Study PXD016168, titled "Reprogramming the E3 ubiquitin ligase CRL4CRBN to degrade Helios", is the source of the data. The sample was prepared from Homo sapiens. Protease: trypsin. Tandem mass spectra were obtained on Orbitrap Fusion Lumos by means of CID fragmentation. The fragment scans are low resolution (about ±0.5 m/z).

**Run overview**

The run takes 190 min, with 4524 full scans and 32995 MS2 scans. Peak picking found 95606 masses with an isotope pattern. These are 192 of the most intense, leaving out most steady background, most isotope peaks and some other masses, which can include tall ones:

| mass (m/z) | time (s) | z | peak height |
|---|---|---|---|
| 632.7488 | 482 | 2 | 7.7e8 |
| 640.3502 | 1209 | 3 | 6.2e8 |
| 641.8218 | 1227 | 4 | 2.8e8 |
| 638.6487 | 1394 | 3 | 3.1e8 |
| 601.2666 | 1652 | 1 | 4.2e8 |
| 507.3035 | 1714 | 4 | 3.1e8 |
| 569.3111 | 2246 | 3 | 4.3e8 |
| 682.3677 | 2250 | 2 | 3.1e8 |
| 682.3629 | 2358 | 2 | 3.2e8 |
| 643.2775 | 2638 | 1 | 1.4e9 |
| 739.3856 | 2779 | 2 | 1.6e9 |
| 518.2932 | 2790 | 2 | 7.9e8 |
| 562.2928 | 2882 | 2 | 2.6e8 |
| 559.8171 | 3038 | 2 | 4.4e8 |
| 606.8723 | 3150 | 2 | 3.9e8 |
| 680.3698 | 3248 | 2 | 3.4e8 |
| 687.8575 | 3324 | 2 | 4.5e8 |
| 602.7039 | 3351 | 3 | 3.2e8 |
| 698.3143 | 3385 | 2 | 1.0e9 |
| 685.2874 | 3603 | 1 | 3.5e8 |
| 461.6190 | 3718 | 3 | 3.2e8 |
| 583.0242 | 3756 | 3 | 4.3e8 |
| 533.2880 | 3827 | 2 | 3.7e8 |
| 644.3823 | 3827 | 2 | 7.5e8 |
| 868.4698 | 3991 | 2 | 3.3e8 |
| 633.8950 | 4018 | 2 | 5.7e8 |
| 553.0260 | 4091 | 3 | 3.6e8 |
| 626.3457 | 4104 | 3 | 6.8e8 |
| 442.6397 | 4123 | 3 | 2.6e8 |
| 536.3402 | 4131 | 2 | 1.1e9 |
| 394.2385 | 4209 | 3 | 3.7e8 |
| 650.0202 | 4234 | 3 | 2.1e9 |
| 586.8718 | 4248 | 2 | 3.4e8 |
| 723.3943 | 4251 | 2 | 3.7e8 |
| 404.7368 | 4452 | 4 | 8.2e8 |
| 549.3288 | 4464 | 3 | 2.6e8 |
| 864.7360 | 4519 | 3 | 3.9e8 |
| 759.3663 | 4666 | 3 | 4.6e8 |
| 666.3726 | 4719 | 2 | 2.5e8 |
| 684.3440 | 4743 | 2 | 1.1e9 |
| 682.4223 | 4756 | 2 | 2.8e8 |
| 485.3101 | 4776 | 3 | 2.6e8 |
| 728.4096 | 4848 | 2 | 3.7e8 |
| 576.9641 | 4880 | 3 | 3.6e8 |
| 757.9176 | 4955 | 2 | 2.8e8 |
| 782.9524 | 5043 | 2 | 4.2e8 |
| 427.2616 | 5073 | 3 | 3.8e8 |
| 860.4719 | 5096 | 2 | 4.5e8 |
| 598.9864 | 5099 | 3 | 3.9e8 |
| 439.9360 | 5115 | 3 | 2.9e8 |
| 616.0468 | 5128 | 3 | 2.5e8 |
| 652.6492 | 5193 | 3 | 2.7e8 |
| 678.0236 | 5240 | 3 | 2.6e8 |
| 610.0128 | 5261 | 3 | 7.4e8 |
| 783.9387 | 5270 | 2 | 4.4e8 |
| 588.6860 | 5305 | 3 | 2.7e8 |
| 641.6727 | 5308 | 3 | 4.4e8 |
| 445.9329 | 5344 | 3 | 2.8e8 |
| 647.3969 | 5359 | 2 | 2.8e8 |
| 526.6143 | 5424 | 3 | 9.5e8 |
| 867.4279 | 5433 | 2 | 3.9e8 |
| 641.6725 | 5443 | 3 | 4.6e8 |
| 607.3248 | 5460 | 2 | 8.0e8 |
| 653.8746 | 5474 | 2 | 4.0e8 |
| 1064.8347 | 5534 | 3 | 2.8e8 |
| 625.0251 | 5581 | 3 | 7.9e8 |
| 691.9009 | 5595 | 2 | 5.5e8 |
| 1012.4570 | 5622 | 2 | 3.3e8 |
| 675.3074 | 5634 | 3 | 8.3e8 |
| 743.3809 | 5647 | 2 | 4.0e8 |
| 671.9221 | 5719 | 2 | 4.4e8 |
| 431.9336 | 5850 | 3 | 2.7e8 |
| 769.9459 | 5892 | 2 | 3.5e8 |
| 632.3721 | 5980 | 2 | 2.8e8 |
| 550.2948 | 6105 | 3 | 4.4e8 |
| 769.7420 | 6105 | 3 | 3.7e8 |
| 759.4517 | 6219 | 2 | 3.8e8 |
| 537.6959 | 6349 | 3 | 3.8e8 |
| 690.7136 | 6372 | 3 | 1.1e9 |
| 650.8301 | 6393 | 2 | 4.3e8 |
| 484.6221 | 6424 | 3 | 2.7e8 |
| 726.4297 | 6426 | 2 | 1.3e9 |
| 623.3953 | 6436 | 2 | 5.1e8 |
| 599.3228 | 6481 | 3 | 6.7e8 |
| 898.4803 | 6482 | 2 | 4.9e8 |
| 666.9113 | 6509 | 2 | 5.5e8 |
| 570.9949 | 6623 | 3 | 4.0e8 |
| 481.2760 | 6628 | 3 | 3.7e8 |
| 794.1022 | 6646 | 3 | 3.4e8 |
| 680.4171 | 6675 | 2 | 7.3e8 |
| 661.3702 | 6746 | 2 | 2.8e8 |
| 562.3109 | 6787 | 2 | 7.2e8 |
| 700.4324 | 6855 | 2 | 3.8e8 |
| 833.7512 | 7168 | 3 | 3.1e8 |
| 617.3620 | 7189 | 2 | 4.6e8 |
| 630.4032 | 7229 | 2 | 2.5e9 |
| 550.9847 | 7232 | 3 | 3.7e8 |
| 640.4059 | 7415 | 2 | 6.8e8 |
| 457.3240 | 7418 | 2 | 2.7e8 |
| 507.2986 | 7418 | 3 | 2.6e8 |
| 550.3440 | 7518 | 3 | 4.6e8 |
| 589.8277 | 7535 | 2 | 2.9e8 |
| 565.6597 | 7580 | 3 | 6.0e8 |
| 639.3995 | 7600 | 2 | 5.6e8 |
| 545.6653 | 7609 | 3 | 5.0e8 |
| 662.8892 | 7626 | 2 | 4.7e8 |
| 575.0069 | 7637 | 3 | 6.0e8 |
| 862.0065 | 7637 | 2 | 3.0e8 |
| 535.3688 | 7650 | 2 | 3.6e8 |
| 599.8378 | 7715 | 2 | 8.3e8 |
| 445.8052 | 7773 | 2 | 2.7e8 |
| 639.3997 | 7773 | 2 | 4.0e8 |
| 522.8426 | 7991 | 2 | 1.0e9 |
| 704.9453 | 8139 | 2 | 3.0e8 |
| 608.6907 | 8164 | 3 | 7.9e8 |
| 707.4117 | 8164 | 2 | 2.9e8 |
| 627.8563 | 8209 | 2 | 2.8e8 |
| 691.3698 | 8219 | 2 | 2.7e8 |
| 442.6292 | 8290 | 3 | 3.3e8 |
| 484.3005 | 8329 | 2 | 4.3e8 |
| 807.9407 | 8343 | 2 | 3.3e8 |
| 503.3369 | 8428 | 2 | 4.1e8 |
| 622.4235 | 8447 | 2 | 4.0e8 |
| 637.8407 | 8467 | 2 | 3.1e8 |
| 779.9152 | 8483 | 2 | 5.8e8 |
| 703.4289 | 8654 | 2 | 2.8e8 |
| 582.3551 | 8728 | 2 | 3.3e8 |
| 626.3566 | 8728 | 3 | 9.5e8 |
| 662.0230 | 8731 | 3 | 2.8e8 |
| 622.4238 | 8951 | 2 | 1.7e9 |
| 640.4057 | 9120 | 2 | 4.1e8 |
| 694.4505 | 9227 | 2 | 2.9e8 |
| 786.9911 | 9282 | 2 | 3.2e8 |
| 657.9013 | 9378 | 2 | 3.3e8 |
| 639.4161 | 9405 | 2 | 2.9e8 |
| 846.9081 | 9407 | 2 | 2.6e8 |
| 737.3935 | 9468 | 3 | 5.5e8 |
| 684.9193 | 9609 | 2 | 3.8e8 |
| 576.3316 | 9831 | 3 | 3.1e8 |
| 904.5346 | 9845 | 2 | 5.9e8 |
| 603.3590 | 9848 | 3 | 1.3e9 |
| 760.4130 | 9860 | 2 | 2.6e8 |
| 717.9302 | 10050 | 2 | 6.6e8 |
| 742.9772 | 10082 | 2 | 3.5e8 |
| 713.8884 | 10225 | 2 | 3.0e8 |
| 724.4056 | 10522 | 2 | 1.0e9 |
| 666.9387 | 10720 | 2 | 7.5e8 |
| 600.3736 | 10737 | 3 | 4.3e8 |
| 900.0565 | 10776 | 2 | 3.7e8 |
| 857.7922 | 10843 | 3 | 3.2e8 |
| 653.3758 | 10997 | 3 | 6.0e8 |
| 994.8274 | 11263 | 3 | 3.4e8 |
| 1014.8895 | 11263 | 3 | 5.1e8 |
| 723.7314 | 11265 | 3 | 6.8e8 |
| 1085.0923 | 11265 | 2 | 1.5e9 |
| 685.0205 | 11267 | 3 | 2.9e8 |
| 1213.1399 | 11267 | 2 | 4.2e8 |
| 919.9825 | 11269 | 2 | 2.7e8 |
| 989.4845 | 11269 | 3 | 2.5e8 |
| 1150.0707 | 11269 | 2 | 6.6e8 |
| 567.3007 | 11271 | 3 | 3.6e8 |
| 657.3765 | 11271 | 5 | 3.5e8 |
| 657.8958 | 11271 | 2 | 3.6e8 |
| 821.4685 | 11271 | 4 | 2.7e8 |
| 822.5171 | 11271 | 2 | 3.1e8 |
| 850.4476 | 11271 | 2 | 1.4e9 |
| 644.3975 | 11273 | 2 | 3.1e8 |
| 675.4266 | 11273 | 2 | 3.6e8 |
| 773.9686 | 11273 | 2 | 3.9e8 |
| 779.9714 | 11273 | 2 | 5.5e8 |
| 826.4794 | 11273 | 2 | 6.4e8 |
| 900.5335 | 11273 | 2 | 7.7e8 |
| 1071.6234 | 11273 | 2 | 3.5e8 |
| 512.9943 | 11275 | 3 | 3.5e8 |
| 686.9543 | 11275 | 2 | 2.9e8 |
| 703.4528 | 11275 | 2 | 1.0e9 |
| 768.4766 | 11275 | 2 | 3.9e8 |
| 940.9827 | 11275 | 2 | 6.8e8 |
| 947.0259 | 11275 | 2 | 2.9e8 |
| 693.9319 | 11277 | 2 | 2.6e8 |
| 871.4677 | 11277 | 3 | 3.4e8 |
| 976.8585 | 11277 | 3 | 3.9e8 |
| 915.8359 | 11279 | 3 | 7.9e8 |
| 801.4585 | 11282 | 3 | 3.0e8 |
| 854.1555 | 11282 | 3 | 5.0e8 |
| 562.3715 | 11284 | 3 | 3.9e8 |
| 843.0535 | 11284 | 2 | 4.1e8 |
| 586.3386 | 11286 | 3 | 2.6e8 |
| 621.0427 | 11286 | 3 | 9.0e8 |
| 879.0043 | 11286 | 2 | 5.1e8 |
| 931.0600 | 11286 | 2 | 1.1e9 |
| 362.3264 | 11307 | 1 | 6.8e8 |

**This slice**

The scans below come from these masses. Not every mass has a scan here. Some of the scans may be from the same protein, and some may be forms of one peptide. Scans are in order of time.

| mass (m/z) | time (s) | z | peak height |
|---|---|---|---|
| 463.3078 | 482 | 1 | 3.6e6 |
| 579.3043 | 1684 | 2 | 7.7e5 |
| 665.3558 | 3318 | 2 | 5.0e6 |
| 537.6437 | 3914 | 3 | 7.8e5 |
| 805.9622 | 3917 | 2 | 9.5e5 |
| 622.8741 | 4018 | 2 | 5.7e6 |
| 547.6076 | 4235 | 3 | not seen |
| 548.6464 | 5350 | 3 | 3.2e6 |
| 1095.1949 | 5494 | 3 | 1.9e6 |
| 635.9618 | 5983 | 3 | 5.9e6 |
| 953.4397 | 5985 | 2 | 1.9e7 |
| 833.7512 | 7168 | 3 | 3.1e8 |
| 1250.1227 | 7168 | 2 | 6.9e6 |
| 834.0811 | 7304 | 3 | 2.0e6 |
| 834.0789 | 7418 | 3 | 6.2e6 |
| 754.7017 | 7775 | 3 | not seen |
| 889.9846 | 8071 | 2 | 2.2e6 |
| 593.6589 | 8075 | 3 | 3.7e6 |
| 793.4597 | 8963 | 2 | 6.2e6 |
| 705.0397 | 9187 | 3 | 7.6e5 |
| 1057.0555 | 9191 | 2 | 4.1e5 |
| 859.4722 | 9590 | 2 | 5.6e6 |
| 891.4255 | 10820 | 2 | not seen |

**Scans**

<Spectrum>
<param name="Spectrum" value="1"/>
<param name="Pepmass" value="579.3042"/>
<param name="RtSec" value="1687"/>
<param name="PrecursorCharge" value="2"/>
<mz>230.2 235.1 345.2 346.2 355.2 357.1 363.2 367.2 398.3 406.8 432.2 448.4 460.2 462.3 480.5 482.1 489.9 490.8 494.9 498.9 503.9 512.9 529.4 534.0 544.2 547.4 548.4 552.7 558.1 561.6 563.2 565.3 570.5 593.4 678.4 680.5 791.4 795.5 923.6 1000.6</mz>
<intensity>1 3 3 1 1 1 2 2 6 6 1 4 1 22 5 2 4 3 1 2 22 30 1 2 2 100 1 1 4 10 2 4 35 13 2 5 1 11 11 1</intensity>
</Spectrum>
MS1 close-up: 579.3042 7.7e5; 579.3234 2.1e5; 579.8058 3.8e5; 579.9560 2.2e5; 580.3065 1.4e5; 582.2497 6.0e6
Peak assignments:
- 235.1: y2 +TD
- 363.2: y3 +Q
- 565.3: y5 +SD
- 678.4: y6 +L
- 480.5: b2 +(tmt)-HL
- 593.4: b3 +L
- 680.5: b4 +S
- 795.5: b5 +D
- 398.3: b5^2
- 923.6: b6 +Q
- 512.9: b7^2 +T
- 345.2: y3-H2O
- 462.3: b2-H2O
- 503.9: b7-H2O^2
- 570.5: p-H2O^2
ID: (tmt)-HLLSDQTD (secure)
From: Ubiquitin conjugation factor E4 A (UBE4A, Q14139)

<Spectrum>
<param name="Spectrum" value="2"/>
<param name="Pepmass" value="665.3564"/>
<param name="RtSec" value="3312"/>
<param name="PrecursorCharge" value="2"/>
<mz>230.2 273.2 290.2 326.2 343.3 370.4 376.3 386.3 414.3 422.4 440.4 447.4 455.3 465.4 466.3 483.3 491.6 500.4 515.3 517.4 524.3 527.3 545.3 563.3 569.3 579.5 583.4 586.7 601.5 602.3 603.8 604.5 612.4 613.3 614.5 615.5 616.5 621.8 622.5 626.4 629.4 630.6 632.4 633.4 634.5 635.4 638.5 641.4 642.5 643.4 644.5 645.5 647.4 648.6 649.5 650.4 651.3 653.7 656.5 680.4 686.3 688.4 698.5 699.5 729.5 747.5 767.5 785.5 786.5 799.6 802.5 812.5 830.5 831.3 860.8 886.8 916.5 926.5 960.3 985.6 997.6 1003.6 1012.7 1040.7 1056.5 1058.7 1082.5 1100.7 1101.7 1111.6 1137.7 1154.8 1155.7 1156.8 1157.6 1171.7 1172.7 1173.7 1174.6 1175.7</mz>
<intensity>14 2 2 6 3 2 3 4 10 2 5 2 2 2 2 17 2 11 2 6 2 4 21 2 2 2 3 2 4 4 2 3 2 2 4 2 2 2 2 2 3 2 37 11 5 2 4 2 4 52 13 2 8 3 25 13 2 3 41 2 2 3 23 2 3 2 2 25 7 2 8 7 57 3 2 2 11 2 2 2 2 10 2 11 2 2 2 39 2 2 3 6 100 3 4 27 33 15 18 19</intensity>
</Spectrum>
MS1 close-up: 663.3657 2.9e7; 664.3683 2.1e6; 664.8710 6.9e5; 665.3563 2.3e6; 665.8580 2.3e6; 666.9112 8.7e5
Peak assignments:
- 500.4: y4
- 601.5: y5 +T
- 698.5: y6 +P
- 785.5: y7 +S
- 916.5: y8 +M
- 1003.6: y9 +S
- 414.3: b2 +(tmt)-PS
- 545.3: b3 +M
- 632.4: b4 +S
- 729.5: b5 +P
- 830.5: b6 +T
- 1040.7: b8 +PL
- 1155.7: b9 +D
- 273.2: y2-NH3
- 483.3: y4-NH3
- 583.4: y5-H2O
- 767.5: y7-H2O
- 527.3: b3-H2O
- 614.5: b4-H2O
- 812.5: b6-H2O
- 1137.7: b9-H2O
- 517.4: a3
- 604.5: a4
- 802.5: a6
- 656.5: p-H2O^2
- 615.5: b4-H2O isotope
- 633.4: b4 isotope
- 699.5: y6 isotope
- 786.5: y7 isotope
- 831.3: b6 isotope
- 1156.8: b9 isotope
ID: (tmt)-PSMSPTPLDR (secure)
From: Serine/arginine repetitive matrix protein 2 (SRRM2, Q9UQ35)

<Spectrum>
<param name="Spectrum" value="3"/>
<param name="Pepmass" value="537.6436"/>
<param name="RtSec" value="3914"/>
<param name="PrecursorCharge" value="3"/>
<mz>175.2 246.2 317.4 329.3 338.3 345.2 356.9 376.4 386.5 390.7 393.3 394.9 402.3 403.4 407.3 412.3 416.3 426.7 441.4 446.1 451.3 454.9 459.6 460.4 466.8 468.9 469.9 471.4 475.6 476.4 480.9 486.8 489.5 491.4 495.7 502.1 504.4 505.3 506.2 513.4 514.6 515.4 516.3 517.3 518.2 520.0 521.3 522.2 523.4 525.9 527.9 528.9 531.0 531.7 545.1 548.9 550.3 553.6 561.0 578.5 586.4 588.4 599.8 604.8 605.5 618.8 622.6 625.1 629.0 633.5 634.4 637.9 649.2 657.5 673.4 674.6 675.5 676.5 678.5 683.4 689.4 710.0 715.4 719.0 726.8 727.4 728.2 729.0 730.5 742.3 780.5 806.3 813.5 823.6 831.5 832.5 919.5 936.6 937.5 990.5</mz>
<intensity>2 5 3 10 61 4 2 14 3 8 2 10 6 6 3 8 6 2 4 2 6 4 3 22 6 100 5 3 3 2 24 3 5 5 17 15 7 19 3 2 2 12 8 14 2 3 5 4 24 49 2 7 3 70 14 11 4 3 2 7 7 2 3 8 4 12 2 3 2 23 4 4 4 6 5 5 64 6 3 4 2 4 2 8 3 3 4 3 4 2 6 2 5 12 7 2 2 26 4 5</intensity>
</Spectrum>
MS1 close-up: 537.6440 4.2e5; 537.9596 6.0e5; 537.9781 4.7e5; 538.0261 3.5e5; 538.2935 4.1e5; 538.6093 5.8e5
Peak assignments:
- 376.4: y1 +K(tmt)
- 491.4: y2 +D
- 578.5: y3 +S
- 675.5: y4 +P
- 338.3: y4^2
- 394.9: y5^2 +L
- 548.9: y8^2 +PPN
- 317.4: b1 +(tmt)-S
- 515.4: b3 +PT
- 823.6: b6 +PPN
- 936.6: b7 +L
- 468.9: b7^2
- 517.3: b8^2 +P
- 618.8: b10^2 +SD
- 657.5: y4-H2O
- 531.7: p-H2O^3
- 676.5: y4 isotope
- 937.5: b7 isotope
ID: (tmt)-SPTPPNLPSDK(tmt) (secure)
From: Rho GTPase-activating protein 32 (ARHGAP32, A7KAX9)

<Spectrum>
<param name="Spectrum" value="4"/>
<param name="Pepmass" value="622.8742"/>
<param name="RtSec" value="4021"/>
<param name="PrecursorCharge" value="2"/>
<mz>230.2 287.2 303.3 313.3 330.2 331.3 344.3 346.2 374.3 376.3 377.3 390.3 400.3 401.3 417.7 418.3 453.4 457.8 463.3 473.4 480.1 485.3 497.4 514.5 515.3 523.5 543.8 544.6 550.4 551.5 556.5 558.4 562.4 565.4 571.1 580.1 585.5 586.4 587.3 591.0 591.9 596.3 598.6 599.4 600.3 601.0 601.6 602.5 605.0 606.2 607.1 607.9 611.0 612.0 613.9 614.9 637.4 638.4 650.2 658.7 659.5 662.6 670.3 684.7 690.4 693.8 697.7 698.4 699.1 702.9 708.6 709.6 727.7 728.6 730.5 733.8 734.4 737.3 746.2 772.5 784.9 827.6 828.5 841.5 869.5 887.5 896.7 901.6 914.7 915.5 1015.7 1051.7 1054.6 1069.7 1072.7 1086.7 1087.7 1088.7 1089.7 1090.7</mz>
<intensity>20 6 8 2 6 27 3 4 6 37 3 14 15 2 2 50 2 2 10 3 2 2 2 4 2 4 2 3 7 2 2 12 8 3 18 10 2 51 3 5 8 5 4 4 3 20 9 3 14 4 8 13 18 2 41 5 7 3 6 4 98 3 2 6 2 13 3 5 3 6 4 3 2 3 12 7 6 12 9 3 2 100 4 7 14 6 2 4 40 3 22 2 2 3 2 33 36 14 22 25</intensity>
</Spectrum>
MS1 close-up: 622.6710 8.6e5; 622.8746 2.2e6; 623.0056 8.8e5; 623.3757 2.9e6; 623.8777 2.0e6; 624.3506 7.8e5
Peak assignments:
- 376.3: y1 +K(tmt)
- 562.4: y2 +W
- 659.5: y3 +P
- 730.5: y4 +A
- 827.6: y5 +P
- 914.7: y6 +S
- 331.3: b1 +(tmt)-T
- 418.3: b2 +S
- 586.4: b4 +PA
- 869.5: b6 +PW
- 896.7: y6-H2O
- 400.3: b2-H2O
- 497.4: b3-H2O
- 303.3: a1
- 390.3: a2
- 558.4: a4
- 841.5: a6
- 613.9: p-H2O^2
- 377.3: y1 isotope
- 587.3: b4 isotope
- 828.5: y5 isotope
- 915.5: y6 isotope
ID: (tmt)-TSPAPWK(tmt) (secure)
From: Serine/arginine repetitive matrix protein 2 (SRRM2, Q9UQ35)

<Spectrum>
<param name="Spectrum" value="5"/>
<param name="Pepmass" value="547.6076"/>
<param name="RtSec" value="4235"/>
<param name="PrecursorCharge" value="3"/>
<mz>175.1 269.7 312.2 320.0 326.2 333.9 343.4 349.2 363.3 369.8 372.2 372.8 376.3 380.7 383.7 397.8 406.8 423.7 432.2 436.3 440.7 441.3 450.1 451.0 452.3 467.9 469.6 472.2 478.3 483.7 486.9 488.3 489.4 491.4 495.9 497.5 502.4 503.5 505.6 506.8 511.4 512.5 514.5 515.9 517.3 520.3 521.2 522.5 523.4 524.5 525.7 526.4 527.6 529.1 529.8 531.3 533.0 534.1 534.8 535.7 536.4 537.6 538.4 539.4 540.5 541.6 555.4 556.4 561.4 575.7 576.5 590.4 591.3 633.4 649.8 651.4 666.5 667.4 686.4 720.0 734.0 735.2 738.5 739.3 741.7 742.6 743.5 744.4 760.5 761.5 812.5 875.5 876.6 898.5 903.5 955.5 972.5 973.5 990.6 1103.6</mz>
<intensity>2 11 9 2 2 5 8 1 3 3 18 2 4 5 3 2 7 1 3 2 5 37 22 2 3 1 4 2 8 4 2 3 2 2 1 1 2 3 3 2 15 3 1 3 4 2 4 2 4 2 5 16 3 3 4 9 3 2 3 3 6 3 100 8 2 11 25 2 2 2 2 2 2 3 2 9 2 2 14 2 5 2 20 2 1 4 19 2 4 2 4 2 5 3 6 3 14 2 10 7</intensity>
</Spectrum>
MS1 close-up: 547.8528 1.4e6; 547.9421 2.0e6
Peak assignments:
- 312.2: y2 +HR
- 441.3: y3 +E
- 538.4: y4 +P
- 269.7: y4^2
- 651.4: y5 +L
- 738.5: y6 +S
- 369.8: y6^2
- 898.5: y7 +C(cam)
- 450.1: y7^2
- 955.5: y8 +G
- 478.3: y8^2
- 343.4: b1 +(tmt)-L
- 555.4: b3 +PD
- 686.4: b4 +M
- 743.5: b5 +G
- 372.2: b5^2
- 903.5: b6 +C(cam)
- 452.3: b6^2
- 990.6: b7 +S
- 1103.6: b8 +L
- 734.0: b11^2 +PEH
- 633.4: y5-H2O
- 972.5: b7-H2O
- 541.6: p-H2O^3
- 539.4: y4 isotope
- 556.4: b3 isotope
- 739.3: y6 isotope
- 744.4: b5 isotope
- 973.5: b7-H2O isotope
ID: (tmt)-LPDMGC(cam)SLPEHR (secure)
From: Rho GTPase-activating protein 32 (ARHGAP32, A7KAX9)

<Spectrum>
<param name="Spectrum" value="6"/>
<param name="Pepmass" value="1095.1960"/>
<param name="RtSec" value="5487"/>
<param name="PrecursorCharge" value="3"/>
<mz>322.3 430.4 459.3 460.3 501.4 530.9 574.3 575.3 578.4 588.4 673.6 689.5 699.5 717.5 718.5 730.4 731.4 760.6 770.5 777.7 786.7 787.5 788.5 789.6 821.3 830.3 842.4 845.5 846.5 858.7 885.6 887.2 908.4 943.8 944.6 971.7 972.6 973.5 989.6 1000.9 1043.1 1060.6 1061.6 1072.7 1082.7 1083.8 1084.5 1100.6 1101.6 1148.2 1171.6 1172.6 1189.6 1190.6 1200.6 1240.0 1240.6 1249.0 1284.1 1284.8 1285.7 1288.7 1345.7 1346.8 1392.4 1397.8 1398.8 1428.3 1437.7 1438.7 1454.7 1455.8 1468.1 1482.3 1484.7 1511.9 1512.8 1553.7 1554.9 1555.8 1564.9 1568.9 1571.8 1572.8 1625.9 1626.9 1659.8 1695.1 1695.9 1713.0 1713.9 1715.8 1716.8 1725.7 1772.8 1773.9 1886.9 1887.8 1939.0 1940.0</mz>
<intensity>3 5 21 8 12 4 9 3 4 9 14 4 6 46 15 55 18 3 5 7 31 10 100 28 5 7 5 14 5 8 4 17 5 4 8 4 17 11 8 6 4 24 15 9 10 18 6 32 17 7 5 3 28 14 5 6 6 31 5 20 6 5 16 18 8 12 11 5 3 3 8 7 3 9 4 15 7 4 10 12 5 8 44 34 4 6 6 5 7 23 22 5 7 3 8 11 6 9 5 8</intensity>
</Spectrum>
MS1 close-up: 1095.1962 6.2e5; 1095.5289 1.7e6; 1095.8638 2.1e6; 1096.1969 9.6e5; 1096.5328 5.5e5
Peak assignments:
- 322.3: y2 +FR
- 459.3: y3 +H
- 574.3: y4 +D
- 730.4: y6 +GV
- 845.5: y7 +D
- 973.5: y8 +Q
- 1060.6: y9 +S
- 530.9: y9^2
- 1189.6: y10 +E
- 1288.7: y11 +V
- 1345.7: y12 +G
- 1571.8: y14 +PE
- 786.7: y14^2
- 830.3: y15^2 +S
- 1715.8: y16 +G
- 858.7: y16^2
- 1772.8: y17 +G
- 887.2: y17^2
- 1886.9: y18 +N
- 1249.0: y24^2
- 1392.4: y27^2 +SEA
- 430.4: b2 +(tmt)-SL
- 501.4: b3 +A
- 588.4: b4 +S
- 717.5: b5 +E
- 788.5: b6 +A
- 885.6: b7 +P
- 972.6: b8 +S
- 1100.6: b9 +Q
- 1284.8: b11 +PS
- 1397.8: b12 +L
- 1511.9: b13 +N
- 1568.9: b14 +G
- 1625.9: b15 +G
- 1713.0: b16 +S
- 1939.0: b18 +PE
- 1171.6: y10-H2O
- 1553.7: y14-H2O
- 770.5: b6-H2O
- 1082.7: b9-H2O
- 1695.9: b16-NH3
- 1346.8: b26-H2O^2
- 689.5: a5
- 1072.7: a9
- 1083.8: y21-H2O^2 or b9-NH3
- 460.3: y3 isotope
- 575.3: y4 isotope
- 718.5: b5 isotope
- 731.4: y6 isotope
- 789.6: b6 isotope
- 846.5: y7 isotope
- 1061.6: y9 isotope
- 1101.6: b9 isotope
- 1190.6: y10 isotope
- 1285.7: b11 isotope
- 1398.8: b12 isotope
- 1512.8: b13 isotope
- 1572.8: y14 isotope
- 1713.9: b16 isotope
- 1773.9: y17 isotope
ID: (tmt)-SLASEAPSQPSLNGGSPEGVESQDGVDHFR (secure)
From: DNA-binding protein SMUBP-2 (IGHMBP2, P38935)

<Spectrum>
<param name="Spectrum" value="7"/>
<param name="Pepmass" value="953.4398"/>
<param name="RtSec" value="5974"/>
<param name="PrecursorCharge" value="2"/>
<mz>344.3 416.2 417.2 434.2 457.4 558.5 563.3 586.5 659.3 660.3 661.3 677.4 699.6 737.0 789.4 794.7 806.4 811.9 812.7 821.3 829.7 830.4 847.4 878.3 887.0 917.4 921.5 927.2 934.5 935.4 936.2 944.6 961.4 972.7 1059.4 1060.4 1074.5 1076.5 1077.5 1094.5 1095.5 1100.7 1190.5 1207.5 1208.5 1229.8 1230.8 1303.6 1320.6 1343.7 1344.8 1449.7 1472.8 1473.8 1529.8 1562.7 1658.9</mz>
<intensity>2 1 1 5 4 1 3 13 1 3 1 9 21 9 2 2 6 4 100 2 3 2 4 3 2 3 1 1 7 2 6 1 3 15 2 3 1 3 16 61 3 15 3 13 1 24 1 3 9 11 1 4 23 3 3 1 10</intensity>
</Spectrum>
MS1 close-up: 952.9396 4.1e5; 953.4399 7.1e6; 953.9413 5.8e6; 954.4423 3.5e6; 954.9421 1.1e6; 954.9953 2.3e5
Peak assignments:
- 434.2: y4
- 563.3: y5 +E
- 677.4: y6 +N
- 806.4: y7 +E
- 934.5: y8 +Q
- 1094.5: y9 +C(cam)
- 1207.5: y10 +I
- 1320.6: y11 +L
- 1449.7: y12 +E
- 344.3: b1 +(tmt)-N
- 457.4: b2 +I
- 586.5: b3 +E
- 699.6: b4 +L
- 812.7: b5 +I
- 972.7: b6 +C(cam)
- 1100.7: b7 +Q
- 1229.8: b8 +E
- 1343.7: b9 +N
- 1472.8: b10 +E
- 1529.8: b11 +G
- 1658.9: b12 +E
- 660.3: y6-NH3
- 917.4: y8-NH3
- 1076.5: y9-H2O
- 1077.5: y9-NH3
- 1190.5: y10-NH3
- 1303.6: y11-NH3
- 558.5: a3
- 661.3: y6-NH3 isotope
- 935.4: y8 isotope
- 1095.5: y9 isotope
- 1208.5: y10 isotope
- 1230.8: b8 isotope
- 1344.8: b9 isotope
- 1473.8: b10 isotope
ID: (tmt)-NIELIC(cam)QENEGEND (secure)
From: Microtubule-associated protein RP/EB family member 1 (MAPRE1, Q15691)

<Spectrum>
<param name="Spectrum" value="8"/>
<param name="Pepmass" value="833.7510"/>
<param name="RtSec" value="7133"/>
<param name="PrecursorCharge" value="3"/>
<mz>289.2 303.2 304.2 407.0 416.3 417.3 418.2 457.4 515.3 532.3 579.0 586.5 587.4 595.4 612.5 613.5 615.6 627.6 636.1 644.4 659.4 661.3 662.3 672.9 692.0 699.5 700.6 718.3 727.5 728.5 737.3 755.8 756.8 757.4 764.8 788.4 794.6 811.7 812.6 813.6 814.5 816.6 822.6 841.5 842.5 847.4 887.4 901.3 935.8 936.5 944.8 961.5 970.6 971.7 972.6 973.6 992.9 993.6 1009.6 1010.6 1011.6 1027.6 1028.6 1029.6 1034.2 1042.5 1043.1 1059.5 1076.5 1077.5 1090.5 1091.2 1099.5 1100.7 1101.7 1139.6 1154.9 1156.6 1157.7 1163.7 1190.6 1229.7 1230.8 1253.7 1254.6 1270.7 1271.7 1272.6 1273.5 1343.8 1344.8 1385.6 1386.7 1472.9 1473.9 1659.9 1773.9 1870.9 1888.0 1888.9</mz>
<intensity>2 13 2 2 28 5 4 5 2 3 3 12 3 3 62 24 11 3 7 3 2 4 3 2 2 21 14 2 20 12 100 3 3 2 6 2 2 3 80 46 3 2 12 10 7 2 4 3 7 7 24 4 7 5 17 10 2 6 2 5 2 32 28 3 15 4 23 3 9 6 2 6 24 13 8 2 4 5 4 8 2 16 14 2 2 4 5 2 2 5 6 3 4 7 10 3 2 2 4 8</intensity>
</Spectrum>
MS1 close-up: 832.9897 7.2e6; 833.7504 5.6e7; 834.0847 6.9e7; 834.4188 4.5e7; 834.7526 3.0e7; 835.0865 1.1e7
Against scan 7, the neutral mass is about 593.37 Da heavier. The peaks in common include scan 7's b2, b3, b4, b5, b6, b8, b9 and b10. Shifted by that mass: that scan's y4 to 1027.6 (y9 here), y5 to 1156.6 (y10 here), y6 to 1270.7 (y11 here).
Peak assignments:
- 303.2: y2 +QR
- 416.3: y3 +L
- 515.3: y4 +V
- 612.5: y5 +P
- 727.5: y6 +D
- 841.5: y7 +N
- 970.6: y8 +E
- 1027.6: y9 +G
- 1156.6: y10 +E
- 579.0: y10^2
- 1270.7: y11 +N
- 636.1: y11^2
- 457.4: b2 +(tmt)-NI
- 586.5: b3 +E
- 699.5: b4 +L
- 812.6: b5 +I
- 972.6: b6 +C(cam)
- 1229.7: b8 +QE
- 615.6: b8^2
- 1343.8: b9 +N
- 1472.9: b10 +E
- 737.3: b10^2
- 1888.0: b14
- 944.8: b14^2
- 1099.5: b17^2 +PVL
- 1009.6: y9-H2O
- 1010.6: y9-NH3
- 1253.7: y11-NH3
- 794.6: b5-H2O
- 1870.9: b14-NH3
- 417.3: y3 isotope
- 587.4: b3 isotope
- 613.5: y5 isotope
- 813.6: b5 isotope
- 842.5: y7 isotope
- 971.7: y8 isotope
- 973.6: b6 isotope
- 1011.6: y9-NH3 isotope
- 1157.7: y10 isotope
- 1230.8: b8 isotope
ID: (tmt)-NIELIC(cam)QENEGENDPVLQR (secure)
From: Microtubule-associated protein RP/EB family member 1 (MAPRE1, Q15691)

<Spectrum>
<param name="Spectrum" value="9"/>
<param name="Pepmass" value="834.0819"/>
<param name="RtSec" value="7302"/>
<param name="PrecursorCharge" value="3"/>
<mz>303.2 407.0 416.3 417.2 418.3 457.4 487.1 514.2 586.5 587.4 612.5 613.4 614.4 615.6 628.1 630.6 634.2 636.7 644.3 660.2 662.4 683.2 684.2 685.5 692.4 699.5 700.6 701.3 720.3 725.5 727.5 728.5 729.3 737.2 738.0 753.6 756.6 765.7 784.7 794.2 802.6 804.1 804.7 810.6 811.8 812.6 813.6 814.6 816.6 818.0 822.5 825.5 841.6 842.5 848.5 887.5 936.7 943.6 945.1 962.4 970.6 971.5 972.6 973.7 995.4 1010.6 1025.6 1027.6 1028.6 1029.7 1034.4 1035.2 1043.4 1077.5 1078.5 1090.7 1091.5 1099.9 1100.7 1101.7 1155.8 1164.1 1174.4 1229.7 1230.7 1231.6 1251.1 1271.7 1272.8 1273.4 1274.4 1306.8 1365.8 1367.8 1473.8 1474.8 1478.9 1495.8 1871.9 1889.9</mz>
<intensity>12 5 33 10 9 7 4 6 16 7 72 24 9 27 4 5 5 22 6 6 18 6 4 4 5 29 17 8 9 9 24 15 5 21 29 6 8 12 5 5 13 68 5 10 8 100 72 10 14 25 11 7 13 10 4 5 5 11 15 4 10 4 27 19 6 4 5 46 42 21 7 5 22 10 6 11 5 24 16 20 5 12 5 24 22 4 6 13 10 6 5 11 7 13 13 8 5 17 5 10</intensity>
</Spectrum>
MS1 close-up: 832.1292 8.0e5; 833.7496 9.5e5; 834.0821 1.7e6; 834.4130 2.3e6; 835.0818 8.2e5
Compared with scan 8, this peptide measures about 0.99 Da heavier. Recurring here: scan 8's b17^2, y2, y3, y5, y6, y7, y8 and y9.
Peak assignments:
- 303.2: y2 +QR
- 416.3: y3 +L
- 612.5: y5 +PV
- 727.5: y6 +D
- 841.6: y7 +N
- 970.6: y8 +E
- 1027.6: y9 +G
- 1271.7: y11 +N(deam)E
- 636.7: y11^2
- 457.4: b2 +(tmt)-NI
- 586.5: b3 +E
- 699.5: b4 +L
- 812.6: b5 +I
- 972.6: b6 +C(cam)
- 1229.7: b8 +QE
- 615.6: b8^2
- 1473.8: b10 +N(deam)E
- 887.5: b13^2 +GEN
- 945.1: b14^2 +D
- 1043.4: b16^2 +PV
- 1099.9: b17^2 +L
- 1010.6: y9-NH3
- 1871.9: b14-NH3
- 1090.7: b17-H2O^2
- 417.2: y3 isotope
- 587.4: b3 isotope
- 613.4: y5 isotope
- 700.6: b4 isotope
- 971.5: y8 isotope
- 973.7: b6 isotope
- 1230.7: b8 isotope
- 1272.8: y11 isotope
- 1474.8: b10 isotope
ID: (tmt)-NIELIC(cam)QEN(deam)EGENDPVLQR (favoured); alternatively (tmt)-NIELIC(cam)QENEGEN(deam)DPVLQR (outside chance); alternatively (tmt)-NIELIC(cam)Q(deam)ENEGENDPVLQR (outside chance); alternatively (tmt)-N(deam)IELIC(cam)QENEGENDPVLQR (outside chance)
From: Microtubule-associated protein RP/EB family member 1 (MAPRE1, Q15691)

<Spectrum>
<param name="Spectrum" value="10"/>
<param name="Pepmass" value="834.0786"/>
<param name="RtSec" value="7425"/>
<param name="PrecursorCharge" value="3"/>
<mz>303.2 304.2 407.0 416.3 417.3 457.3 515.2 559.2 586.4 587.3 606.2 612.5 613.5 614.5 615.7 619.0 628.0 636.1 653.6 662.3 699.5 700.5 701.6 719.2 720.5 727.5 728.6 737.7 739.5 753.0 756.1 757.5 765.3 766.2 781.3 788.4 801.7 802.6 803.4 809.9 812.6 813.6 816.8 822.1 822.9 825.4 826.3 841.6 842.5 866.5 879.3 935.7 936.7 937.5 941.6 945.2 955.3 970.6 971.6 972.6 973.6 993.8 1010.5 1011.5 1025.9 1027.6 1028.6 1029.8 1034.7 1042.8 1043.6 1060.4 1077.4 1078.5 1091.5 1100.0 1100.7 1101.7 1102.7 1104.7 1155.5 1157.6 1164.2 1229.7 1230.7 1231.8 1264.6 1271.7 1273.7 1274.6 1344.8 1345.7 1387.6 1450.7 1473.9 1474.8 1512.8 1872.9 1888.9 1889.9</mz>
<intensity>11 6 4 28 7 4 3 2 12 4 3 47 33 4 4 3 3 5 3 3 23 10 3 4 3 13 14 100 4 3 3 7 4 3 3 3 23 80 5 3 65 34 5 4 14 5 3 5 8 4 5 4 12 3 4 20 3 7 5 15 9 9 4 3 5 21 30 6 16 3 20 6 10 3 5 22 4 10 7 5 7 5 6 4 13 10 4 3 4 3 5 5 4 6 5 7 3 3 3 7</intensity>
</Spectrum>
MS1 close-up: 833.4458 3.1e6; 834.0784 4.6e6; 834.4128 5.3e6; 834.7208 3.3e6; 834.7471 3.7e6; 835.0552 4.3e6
Peak assignments:
- 303.2: y2 +QR
- 416.3: y3 +L
- 612.5: y5 +PV
- 727.5: y6 +D
- 841.6: y7 +N
- 970.6: y8 +E
- 1027.6: y9 +G
- 1271.7: y11 +N(deam)E
- 457.3: b2 +(tmt)-NI
- 586.4: b3 +E
- 699.5: b4 +L
- 812.6: b5 +I
- 972.6: b6 +C(cam)
- 1100.7: b7 +Q
- 1229.7: b8 +E
- 1344.8: b9 +N(deam)
- 1473.9: b10 +E
- 737.7: b10^2
- 1888.9: b14
- 945.2: b14^2
- 993.8: b15^2 +P
- 1100.0: b17^2 +VL
- 728.6: b10-H2O^2
- 1512.8: b11-H2O
- 417.3: y3 isotope
- 587.3: b3 isotope
- 700.5: b4 isotope
- 813.6: b5 isotope
- 971.6: y8 isotope
- 973.6: b6 isotope
- 1345.7: b9 isotope
ID: (tmt)-NIELIC(cam)QEN(deam)EGENDPVLQR (uncertain); alternatively (tmt)-NIELIC(cam)Q(deam)ENEGENDPVLQR (outside chance); alternatively (tmt)-NIELIC(cam)QENEGEN(deam)DPVLQR (outside chance)
From: Microtubule-associated protein RP/EB family member 1 (MAPRE1, Q15691)

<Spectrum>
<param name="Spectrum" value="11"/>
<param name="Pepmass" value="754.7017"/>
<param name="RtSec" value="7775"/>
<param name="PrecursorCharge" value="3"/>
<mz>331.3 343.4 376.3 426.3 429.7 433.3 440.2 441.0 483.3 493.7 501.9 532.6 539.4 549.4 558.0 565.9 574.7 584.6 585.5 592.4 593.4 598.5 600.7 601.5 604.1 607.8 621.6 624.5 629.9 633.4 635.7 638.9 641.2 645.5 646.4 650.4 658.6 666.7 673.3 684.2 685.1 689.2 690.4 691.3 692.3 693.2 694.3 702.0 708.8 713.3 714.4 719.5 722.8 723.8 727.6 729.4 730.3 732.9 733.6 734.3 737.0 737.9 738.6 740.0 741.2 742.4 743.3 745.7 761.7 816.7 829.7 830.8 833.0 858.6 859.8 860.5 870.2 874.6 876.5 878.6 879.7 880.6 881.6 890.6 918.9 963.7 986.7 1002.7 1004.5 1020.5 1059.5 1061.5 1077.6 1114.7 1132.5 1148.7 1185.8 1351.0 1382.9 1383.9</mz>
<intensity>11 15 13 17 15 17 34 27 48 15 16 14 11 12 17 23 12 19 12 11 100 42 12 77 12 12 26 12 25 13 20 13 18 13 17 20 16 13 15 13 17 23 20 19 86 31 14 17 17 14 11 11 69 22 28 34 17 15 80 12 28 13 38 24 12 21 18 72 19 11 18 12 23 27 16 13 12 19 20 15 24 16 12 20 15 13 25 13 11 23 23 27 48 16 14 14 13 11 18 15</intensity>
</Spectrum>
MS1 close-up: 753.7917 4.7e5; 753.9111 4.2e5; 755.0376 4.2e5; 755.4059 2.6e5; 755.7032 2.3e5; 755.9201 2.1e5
Peak assignments:
- 426.3: y4
- 483.3: y5 +G
- 598.5: y6 +D
- 729.4: y7 +M
- 876.5: y8 +M(ox)
- 1020.5: y10 +GS
- 1077.6: y11 +G
- 539.4: y11^2
- 1148.7: y12 +A
- 638.9: y13^2 +Q
- 331.3: b1 +(tmt)-T
- 646.4: b4 +PMS
- 858.6: b6 +VL
- 986.7: b7 +Q
- 1114.7: b8 +Q
- 1185.8: b9 +A
- 593.4: b9^2
- 650.4: b11^2 +GG
- 833.0: b14^2 +SM(ox)M
- 890.6: b15^2 +D
- 730.3: y7 isotope
ID: (tmt)-TPMSVLQQAGGSM(ox)MDGPGPR (probable)
From: Serine/arginine repetitive matrix protein 2 (SRRM2, Q9UQ35)

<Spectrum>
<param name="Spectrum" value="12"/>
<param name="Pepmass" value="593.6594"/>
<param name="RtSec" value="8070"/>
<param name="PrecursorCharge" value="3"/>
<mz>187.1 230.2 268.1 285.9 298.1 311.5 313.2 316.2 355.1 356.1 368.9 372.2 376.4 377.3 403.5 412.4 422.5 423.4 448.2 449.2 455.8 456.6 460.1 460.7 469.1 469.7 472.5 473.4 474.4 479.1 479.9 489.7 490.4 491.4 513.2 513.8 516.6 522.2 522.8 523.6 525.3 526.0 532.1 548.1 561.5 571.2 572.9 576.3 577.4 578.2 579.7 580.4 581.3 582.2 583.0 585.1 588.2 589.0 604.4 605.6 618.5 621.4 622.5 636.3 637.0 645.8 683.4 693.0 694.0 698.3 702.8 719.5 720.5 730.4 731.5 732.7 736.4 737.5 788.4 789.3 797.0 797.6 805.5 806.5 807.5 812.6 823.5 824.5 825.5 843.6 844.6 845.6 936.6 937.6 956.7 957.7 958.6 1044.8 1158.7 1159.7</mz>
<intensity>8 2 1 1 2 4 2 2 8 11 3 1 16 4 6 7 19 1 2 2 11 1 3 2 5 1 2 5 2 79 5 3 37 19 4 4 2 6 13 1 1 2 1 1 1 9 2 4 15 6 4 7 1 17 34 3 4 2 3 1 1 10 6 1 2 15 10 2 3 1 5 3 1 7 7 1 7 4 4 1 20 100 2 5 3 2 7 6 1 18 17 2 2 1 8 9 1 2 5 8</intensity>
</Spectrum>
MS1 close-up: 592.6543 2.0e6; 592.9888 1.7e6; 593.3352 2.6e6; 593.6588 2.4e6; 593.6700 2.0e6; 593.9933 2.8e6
Peak assignments:
- 376.4: y1 +K(tmt)
- 490.4: y2 +N
- 621.4: y3 +M
- 736.4: y4 +D
- 823.5: y5 +S
- 412.4: y5^2
- 582.2: y8^2 +ILL
- 730.4: b4
- 843.6: b5 +L
- 422.5: b5^2
- 956.7: b6 +L
- 479.1: b6^2
- 1158.7: b8 +SD
- 645.8: b9^2 +M
- 473.4: y2-NH3
- 604.4: y3-NH3
- 719.5: y4-NH3
- 805.5: y5-H2O
- 806.5: y5-NH3
- 571.2: b8-H2O^2
- 377.3: y1 isotope
- 474.4: y2-NH3 isotope
- 720.5: y4-NH3 isotope
- 737.5: y4 isotope
- 807.5: y5-NH3 isotope
ID: (tmt)-EEEILLSDMNK(tmt) (secure)
From: Bifunctional 3'-5' exonuclease/ATP-dependent helicase WRN (WRN, Q14191)

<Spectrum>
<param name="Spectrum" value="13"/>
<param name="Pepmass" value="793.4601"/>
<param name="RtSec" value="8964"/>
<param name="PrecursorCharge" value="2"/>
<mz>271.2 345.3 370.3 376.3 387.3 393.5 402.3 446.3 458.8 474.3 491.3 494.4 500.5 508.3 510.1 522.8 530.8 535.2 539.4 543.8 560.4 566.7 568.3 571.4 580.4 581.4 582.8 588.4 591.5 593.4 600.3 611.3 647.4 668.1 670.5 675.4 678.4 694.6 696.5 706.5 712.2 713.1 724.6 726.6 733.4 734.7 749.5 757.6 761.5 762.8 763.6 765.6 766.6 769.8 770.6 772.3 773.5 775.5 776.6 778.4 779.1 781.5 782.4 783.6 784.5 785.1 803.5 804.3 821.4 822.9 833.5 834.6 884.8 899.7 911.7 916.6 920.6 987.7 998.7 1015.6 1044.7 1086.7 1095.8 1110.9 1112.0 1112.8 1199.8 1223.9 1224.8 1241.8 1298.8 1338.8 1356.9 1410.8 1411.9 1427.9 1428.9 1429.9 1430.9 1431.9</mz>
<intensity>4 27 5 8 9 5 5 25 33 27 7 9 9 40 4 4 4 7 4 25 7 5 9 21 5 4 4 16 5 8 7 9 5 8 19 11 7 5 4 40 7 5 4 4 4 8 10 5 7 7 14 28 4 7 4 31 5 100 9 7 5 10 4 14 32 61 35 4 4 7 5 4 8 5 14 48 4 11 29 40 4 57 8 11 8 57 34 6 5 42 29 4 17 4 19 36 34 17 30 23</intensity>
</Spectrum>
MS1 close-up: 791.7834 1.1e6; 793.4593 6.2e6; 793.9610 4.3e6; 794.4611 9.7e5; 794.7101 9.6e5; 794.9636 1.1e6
Peak assignments:
- 387.3: y3 +VLR
- 500.5: y4 +I
- 670.5: y6 +VA
- 783.6: y7 +L
- 911.7: y8 +Q
- 998.7: y9 +S
- 1112.8: y10 +N
- 1241.8: y11 +E
- 345.3: b1 +(tmt)-D
- 474.3: b2 +E
- 588.4: b3 +N
- 675.4: b4 +S
- 803.5: b5 +Q
- 916.6: b6 +L
- 1015.6: b7 +V
- 1086.7: b8 +A
- 1199.8: b9 +I
- 1298.8: b10 +V
- 1411.9: b11 +L
- 271.2: y2-NH3
- 370.3: y3-NH3
- 765.6: y7-H2O
- 1095.8: y10-NH3
- 1223.9: y11-H2O
- 446.3: a2
- 560.4: a3
- 647.4: a4
- 571.4: y5 or b3-NH3
- 784.5: p-H2O^2
ID: (tmt)-DENSQLVAIVLR (secure)
From: DDB1- and CUL4-associated factor 1 (DCAF1, Q9Y4B6)

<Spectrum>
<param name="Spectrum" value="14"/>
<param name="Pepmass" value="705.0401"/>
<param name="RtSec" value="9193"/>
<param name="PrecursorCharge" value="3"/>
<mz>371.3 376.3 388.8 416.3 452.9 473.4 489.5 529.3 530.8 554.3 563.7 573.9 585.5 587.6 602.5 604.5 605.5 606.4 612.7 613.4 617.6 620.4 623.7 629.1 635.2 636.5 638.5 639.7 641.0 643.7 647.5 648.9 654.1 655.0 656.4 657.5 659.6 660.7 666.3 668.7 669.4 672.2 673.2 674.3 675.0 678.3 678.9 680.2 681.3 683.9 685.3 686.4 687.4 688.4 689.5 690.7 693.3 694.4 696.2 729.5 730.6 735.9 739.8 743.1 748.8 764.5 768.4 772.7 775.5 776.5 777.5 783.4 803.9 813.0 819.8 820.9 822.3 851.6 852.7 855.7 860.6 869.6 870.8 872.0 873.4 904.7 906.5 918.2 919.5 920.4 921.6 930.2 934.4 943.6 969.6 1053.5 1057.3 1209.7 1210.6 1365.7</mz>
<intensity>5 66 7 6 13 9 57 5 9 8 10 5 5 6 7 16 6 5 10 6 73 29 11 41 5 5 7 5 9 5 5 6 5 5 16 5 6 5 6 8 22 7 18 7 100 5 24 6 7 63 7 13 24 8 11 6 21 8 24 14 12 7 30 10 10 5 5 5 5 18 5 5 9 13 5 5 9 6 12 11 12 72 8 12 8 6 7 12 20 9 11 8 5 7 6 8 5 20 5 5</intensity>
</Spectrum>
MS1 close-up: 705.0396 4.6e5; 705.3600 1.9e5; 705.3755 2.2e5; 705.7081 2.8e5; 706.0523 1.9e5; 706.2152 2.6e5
Peak assignments:
- 376.3: y1 +K(tmt)
- 489.5: y2 +L
- 617.6: y3 +Q
- 730.6: y4 +L
- 904.7: y6 +SS
- 452.9: y6^2
- 604.5: y9^2 +FGV
- 686.4: y10^2 +Y
- 729.5: y11^2 +S
- 919.5: y15^2
- 656.4: b7
- 906.5: b9 +SY
- 1053.5: b10 +F
- 1209.7: b12 +GV
- 648.9: b13^2 +S
- 748.8: b15^2 +SL
- 813.0: b16^2 +Q
- 869.6: b17^2 +L
- 1365.7: b14-H2O
- 803.9: b16-H2O^2
- 860.6: b17-H2O^2
- 657.5: b7 isotope
- 1210.6: b12 isotope
ID: SSTPPGESYFGVSSLQLK(tmt) (secure)
From: Serine/arginine repetitive matrix protein 2 (SRRM2, Q9UQ35)

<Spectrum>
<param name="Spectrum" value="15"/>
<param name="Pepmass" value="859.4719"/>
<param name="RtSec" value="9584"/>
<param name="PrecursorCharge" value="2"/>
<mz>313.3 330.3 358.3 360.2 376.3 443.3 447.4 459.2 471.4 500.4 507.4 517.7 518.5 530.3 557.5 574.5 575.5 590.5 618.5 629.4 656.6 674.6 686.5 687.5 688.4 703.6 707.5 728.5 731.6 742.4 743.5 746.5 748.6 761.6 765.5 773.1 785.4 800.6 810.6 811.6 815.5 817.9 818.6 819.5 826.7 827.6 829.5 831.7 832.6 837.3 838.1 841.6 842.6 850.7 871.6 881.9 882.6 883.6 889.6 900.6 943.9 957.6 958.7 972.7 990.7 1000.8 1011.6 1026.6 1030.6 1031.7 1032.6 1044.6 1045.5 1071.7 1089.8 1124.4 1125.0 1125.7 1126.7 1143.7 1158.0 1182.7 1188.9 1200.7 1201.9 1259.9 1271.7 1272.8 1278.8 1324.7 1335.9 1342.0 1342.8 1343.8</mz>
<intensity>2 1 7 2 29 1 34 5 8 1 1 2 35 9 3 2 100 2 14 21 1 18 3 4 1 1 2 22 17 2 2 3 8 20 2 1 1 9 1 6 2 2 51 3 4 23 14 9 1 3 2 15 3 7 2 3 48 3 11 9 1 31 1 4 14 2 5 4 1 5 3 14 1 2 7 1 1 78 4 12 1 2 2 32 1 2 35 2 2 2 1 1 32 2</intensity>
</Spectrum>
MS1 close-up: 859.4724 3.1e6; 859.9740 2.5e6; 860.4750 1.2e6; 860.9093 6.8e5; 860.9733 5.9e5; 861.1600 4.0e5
Peak assignments:
- 376.3: y1 +K(tmt)
- 447.4: y2 +A
- 518.5: y3 +A
- 575.5: y4 +G
- 674.6: y5 +V
- 761.6: y6 +S
- 818.6: y7 +G
- 889.6: y8 +A
- 990.7: y9 +T
- 1089.8: y10 +V
- 1188.9: y11 +V
- 459.2: b4
- 530.3: b5 +A
- 629.4: b6 +V
- 728.5: b7 +V
- 829.5: b8 +T
- 900.6: b9 +A
- 957.6: b10 +G
- 1044.6: b11 +S
- 1143.7: b12 +V
- 1200.7: b13 +G
- 1271.7: b14 +A
- 1342.8: b15 +A
- 358.3: y1-H2O
- 557.5: y4-H2O
- 800.6: y7-H2O
- 871.6: y8-H2O
- 972.7: y9-H2O
- 1071.7: y10-H2O
- 811.6: b8-H2O
- 882.6: b9-H2O
- 1026.6: b11-H2O
- 1125.7: b12-H2O
- 850.7: p-H2O^2
- 819.5: y7 isotope
- 958.7: b10 isotope
- 1045.5: b11 isotope
- 1126.7: b12-H2O isotope
- 1201.9: b13 isotope
- 1272.8: b14 isotope
- 1343.8: b15 isotope
ID: (ac)-MEGVAVVTAGSVGAAK(tmt) (secure)
From: Polycomb group RING finger protein 6 (PCGF6, Q9BYE7)

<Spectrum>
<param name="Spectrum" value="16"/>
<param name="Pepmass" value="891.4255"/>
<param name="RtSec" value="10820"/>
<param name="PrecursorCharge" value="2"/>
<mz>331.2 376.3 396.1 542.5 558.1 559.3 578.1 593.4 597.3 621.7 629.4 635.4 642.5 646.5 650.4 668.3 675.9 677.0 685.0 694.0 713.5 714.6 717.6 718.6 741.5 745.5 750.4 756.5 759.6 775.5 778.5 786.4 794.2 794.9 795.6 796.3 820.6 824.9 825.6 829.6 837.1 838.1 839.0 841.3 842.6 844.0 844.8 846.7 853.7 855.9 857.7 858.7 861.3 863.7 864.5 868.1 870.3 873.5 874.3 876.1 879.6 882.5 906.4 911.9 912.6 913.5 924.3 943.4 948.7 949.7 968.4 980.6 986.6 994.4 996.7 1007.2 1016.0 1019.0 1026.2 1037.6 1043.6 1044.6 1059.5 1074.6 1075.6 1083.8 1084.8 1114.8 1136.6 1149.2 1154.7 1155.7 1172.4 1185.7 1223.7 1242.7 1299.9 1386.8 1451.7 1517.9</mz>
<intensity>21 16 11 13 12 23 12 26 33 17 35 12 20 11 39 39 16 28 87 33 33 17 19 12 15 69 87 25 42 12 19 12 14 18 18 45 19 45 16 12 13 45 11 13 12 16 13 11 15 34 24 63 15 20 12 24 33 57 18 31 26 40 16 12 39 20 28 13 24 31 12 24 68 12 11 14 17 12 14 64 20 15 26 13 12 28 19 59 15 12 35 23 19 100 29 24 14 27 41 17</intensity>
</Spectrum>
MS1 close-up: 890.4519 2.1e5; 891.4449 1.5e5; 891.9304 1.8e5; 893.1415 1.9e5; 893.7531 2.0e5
Relative to scan 11, the neutral mass is about 480.25 Da lighter. Recurring here: that scan's b1, b4, b6, b7, b8 and b9. Moved by the same mass: scan 11's y8 to 396.1 (y3 here), y11 to 597.3 (y6 here), y12 to 668.3 (y7 here).
Peak assignments:
- 396.1: y3 +MMD
- 597.3: y6 +GGS
- 668.3: y7 +A
- 796.3: y8 +Q
- 924.3: y9 +Q
- 1037.6: y10 +L
- 1136.6: y11 +V
- 1223.7: y12 +S
- 1451.7: y14 +PM
- 331.2: b1 +(tmt)-T
- 559.3: b3 +PM
- 646.5: b4 +S
- 745.5: b5 +V
- 858.7: b6 +L
- 986.6: b7 +Q
- 1114.8: b8 +Q
- 1185.7: b9 +A
- 1242.7: b10 +G
- 1386.8: b12 +GS
- 1517.9: b13 +M
- 882.5: p-H2O^2
ID: (tmt)-TPMSVLQQAGGSMMD (secure)
From: Serine/arginine repetitive matrix protein 2 (SRRM2, Q9UQ35)

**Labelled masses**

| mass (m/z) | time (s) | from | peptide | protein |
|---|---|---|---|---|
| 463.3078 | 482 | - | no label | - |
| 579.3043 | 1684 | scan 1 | (tmt)-HLLSDQTD | UBE4A |
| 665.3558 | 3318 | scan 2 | (tmt)-PSMSPTPLDR | SRRM2 |
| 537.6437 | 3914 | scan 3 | (tmt)-SPTPPNLPSDK(tmt) | ARHGAP32 |
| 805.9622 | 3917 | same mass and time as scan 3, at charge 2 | (tmt)-SPTPPNLPSDK(tmt) | ARHGAP32 |
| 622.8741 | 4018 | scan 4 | (tmt)-TSPAPWK(tmt) | SRRM2 |
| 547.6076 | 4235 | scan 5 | (tmt)-LPDMGC(cam)SLPEHR | ARHGAP32 |
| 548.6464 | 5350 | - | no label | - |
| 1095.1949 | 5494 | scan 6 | (tmt)-SLASEAPSQPSLNGGSPEGVESQDGVDHFR | IGHMBP2 |
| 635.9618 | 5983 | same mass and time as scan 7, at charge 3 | (tmt)-NIELIC(cam)QENEGEND | MAPRE1 |
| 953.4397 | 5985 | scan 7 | (tmt)-NIELIC(cam)QENEGEND | MAPRE1 |
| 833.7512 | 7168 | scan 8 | (tmt)-NIELIC(cam)QENEGENDPVLQR | MAPRE1 |
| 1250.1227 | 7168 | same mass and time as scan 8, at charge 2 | (tmt)-NIELIC(cam)QENEGENDPVLQR | MAPRE1 |
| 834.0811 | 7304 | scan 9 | (tmt)-NIELIC(cam)QEN(deam)EGENDPVLQR (site uncertain) | MAPRE1 |
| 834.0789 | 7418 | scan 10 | (tmt)-NIELIC(cam)QEN(deam)EGENDPVLQR (site uncertain) | MAPRE1 |
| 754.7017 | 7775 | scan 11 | (tmt)-TPMSVLQQAGGSM(ox)MDGPGPR | SRRM2 |
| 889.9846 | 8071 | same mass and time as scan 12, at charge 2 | (tmt)-EEEILLSDMNK(tmt) | WRN |
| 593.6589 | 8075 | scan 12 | (tmt)-EEEILLSDMNK(tmt) | WRN |
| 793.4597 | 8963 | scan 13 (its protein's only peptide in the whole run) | (tmt)-DENSQLVAIVLR | DCAF1 (rests on one peptide) |
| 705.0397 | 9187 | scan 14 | SSTPPGESYFGVSSLQLK(tmt) | SRRM2 |
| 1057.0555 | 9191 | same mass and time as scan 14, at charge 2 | SSTPPGESYFGVSSLQLK(tmt) | SRRM2 |
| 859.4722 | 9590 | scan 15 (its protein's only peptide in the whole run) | (ac)-MEGVAVVTAGSVGAAK(tmt) | PCGF6 (rests on one peptide) |
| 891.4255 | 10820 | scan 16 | (tmt)-TPMSVLQQAGGSMMD | SRRM2 |

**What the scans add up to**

- Scans 2, 4, 11, 14 and 16: 5 peptides of Serine/arginine repetitive matrix protein 2 (SRRM2, Q9UQ35). These scans cover residues 1041-1058, 1856-1862, 2120-2129 and 2144-2163 of its 2752 residues.
- Scans 3 and 5: 2 peptides of Rho GTPase-activating protein 32 (ARHGAP32, A7KAX9). These scans cover residues 1234-1244 and 1867-1878 of its 2087 residues.
- Scans 7, 8, 9 and 10: 2 peptides of Microtubule-associated protein RP/EB family member 1 (MAPRE1, Q15691). These scans cover residues 223-241 of its 268 residues.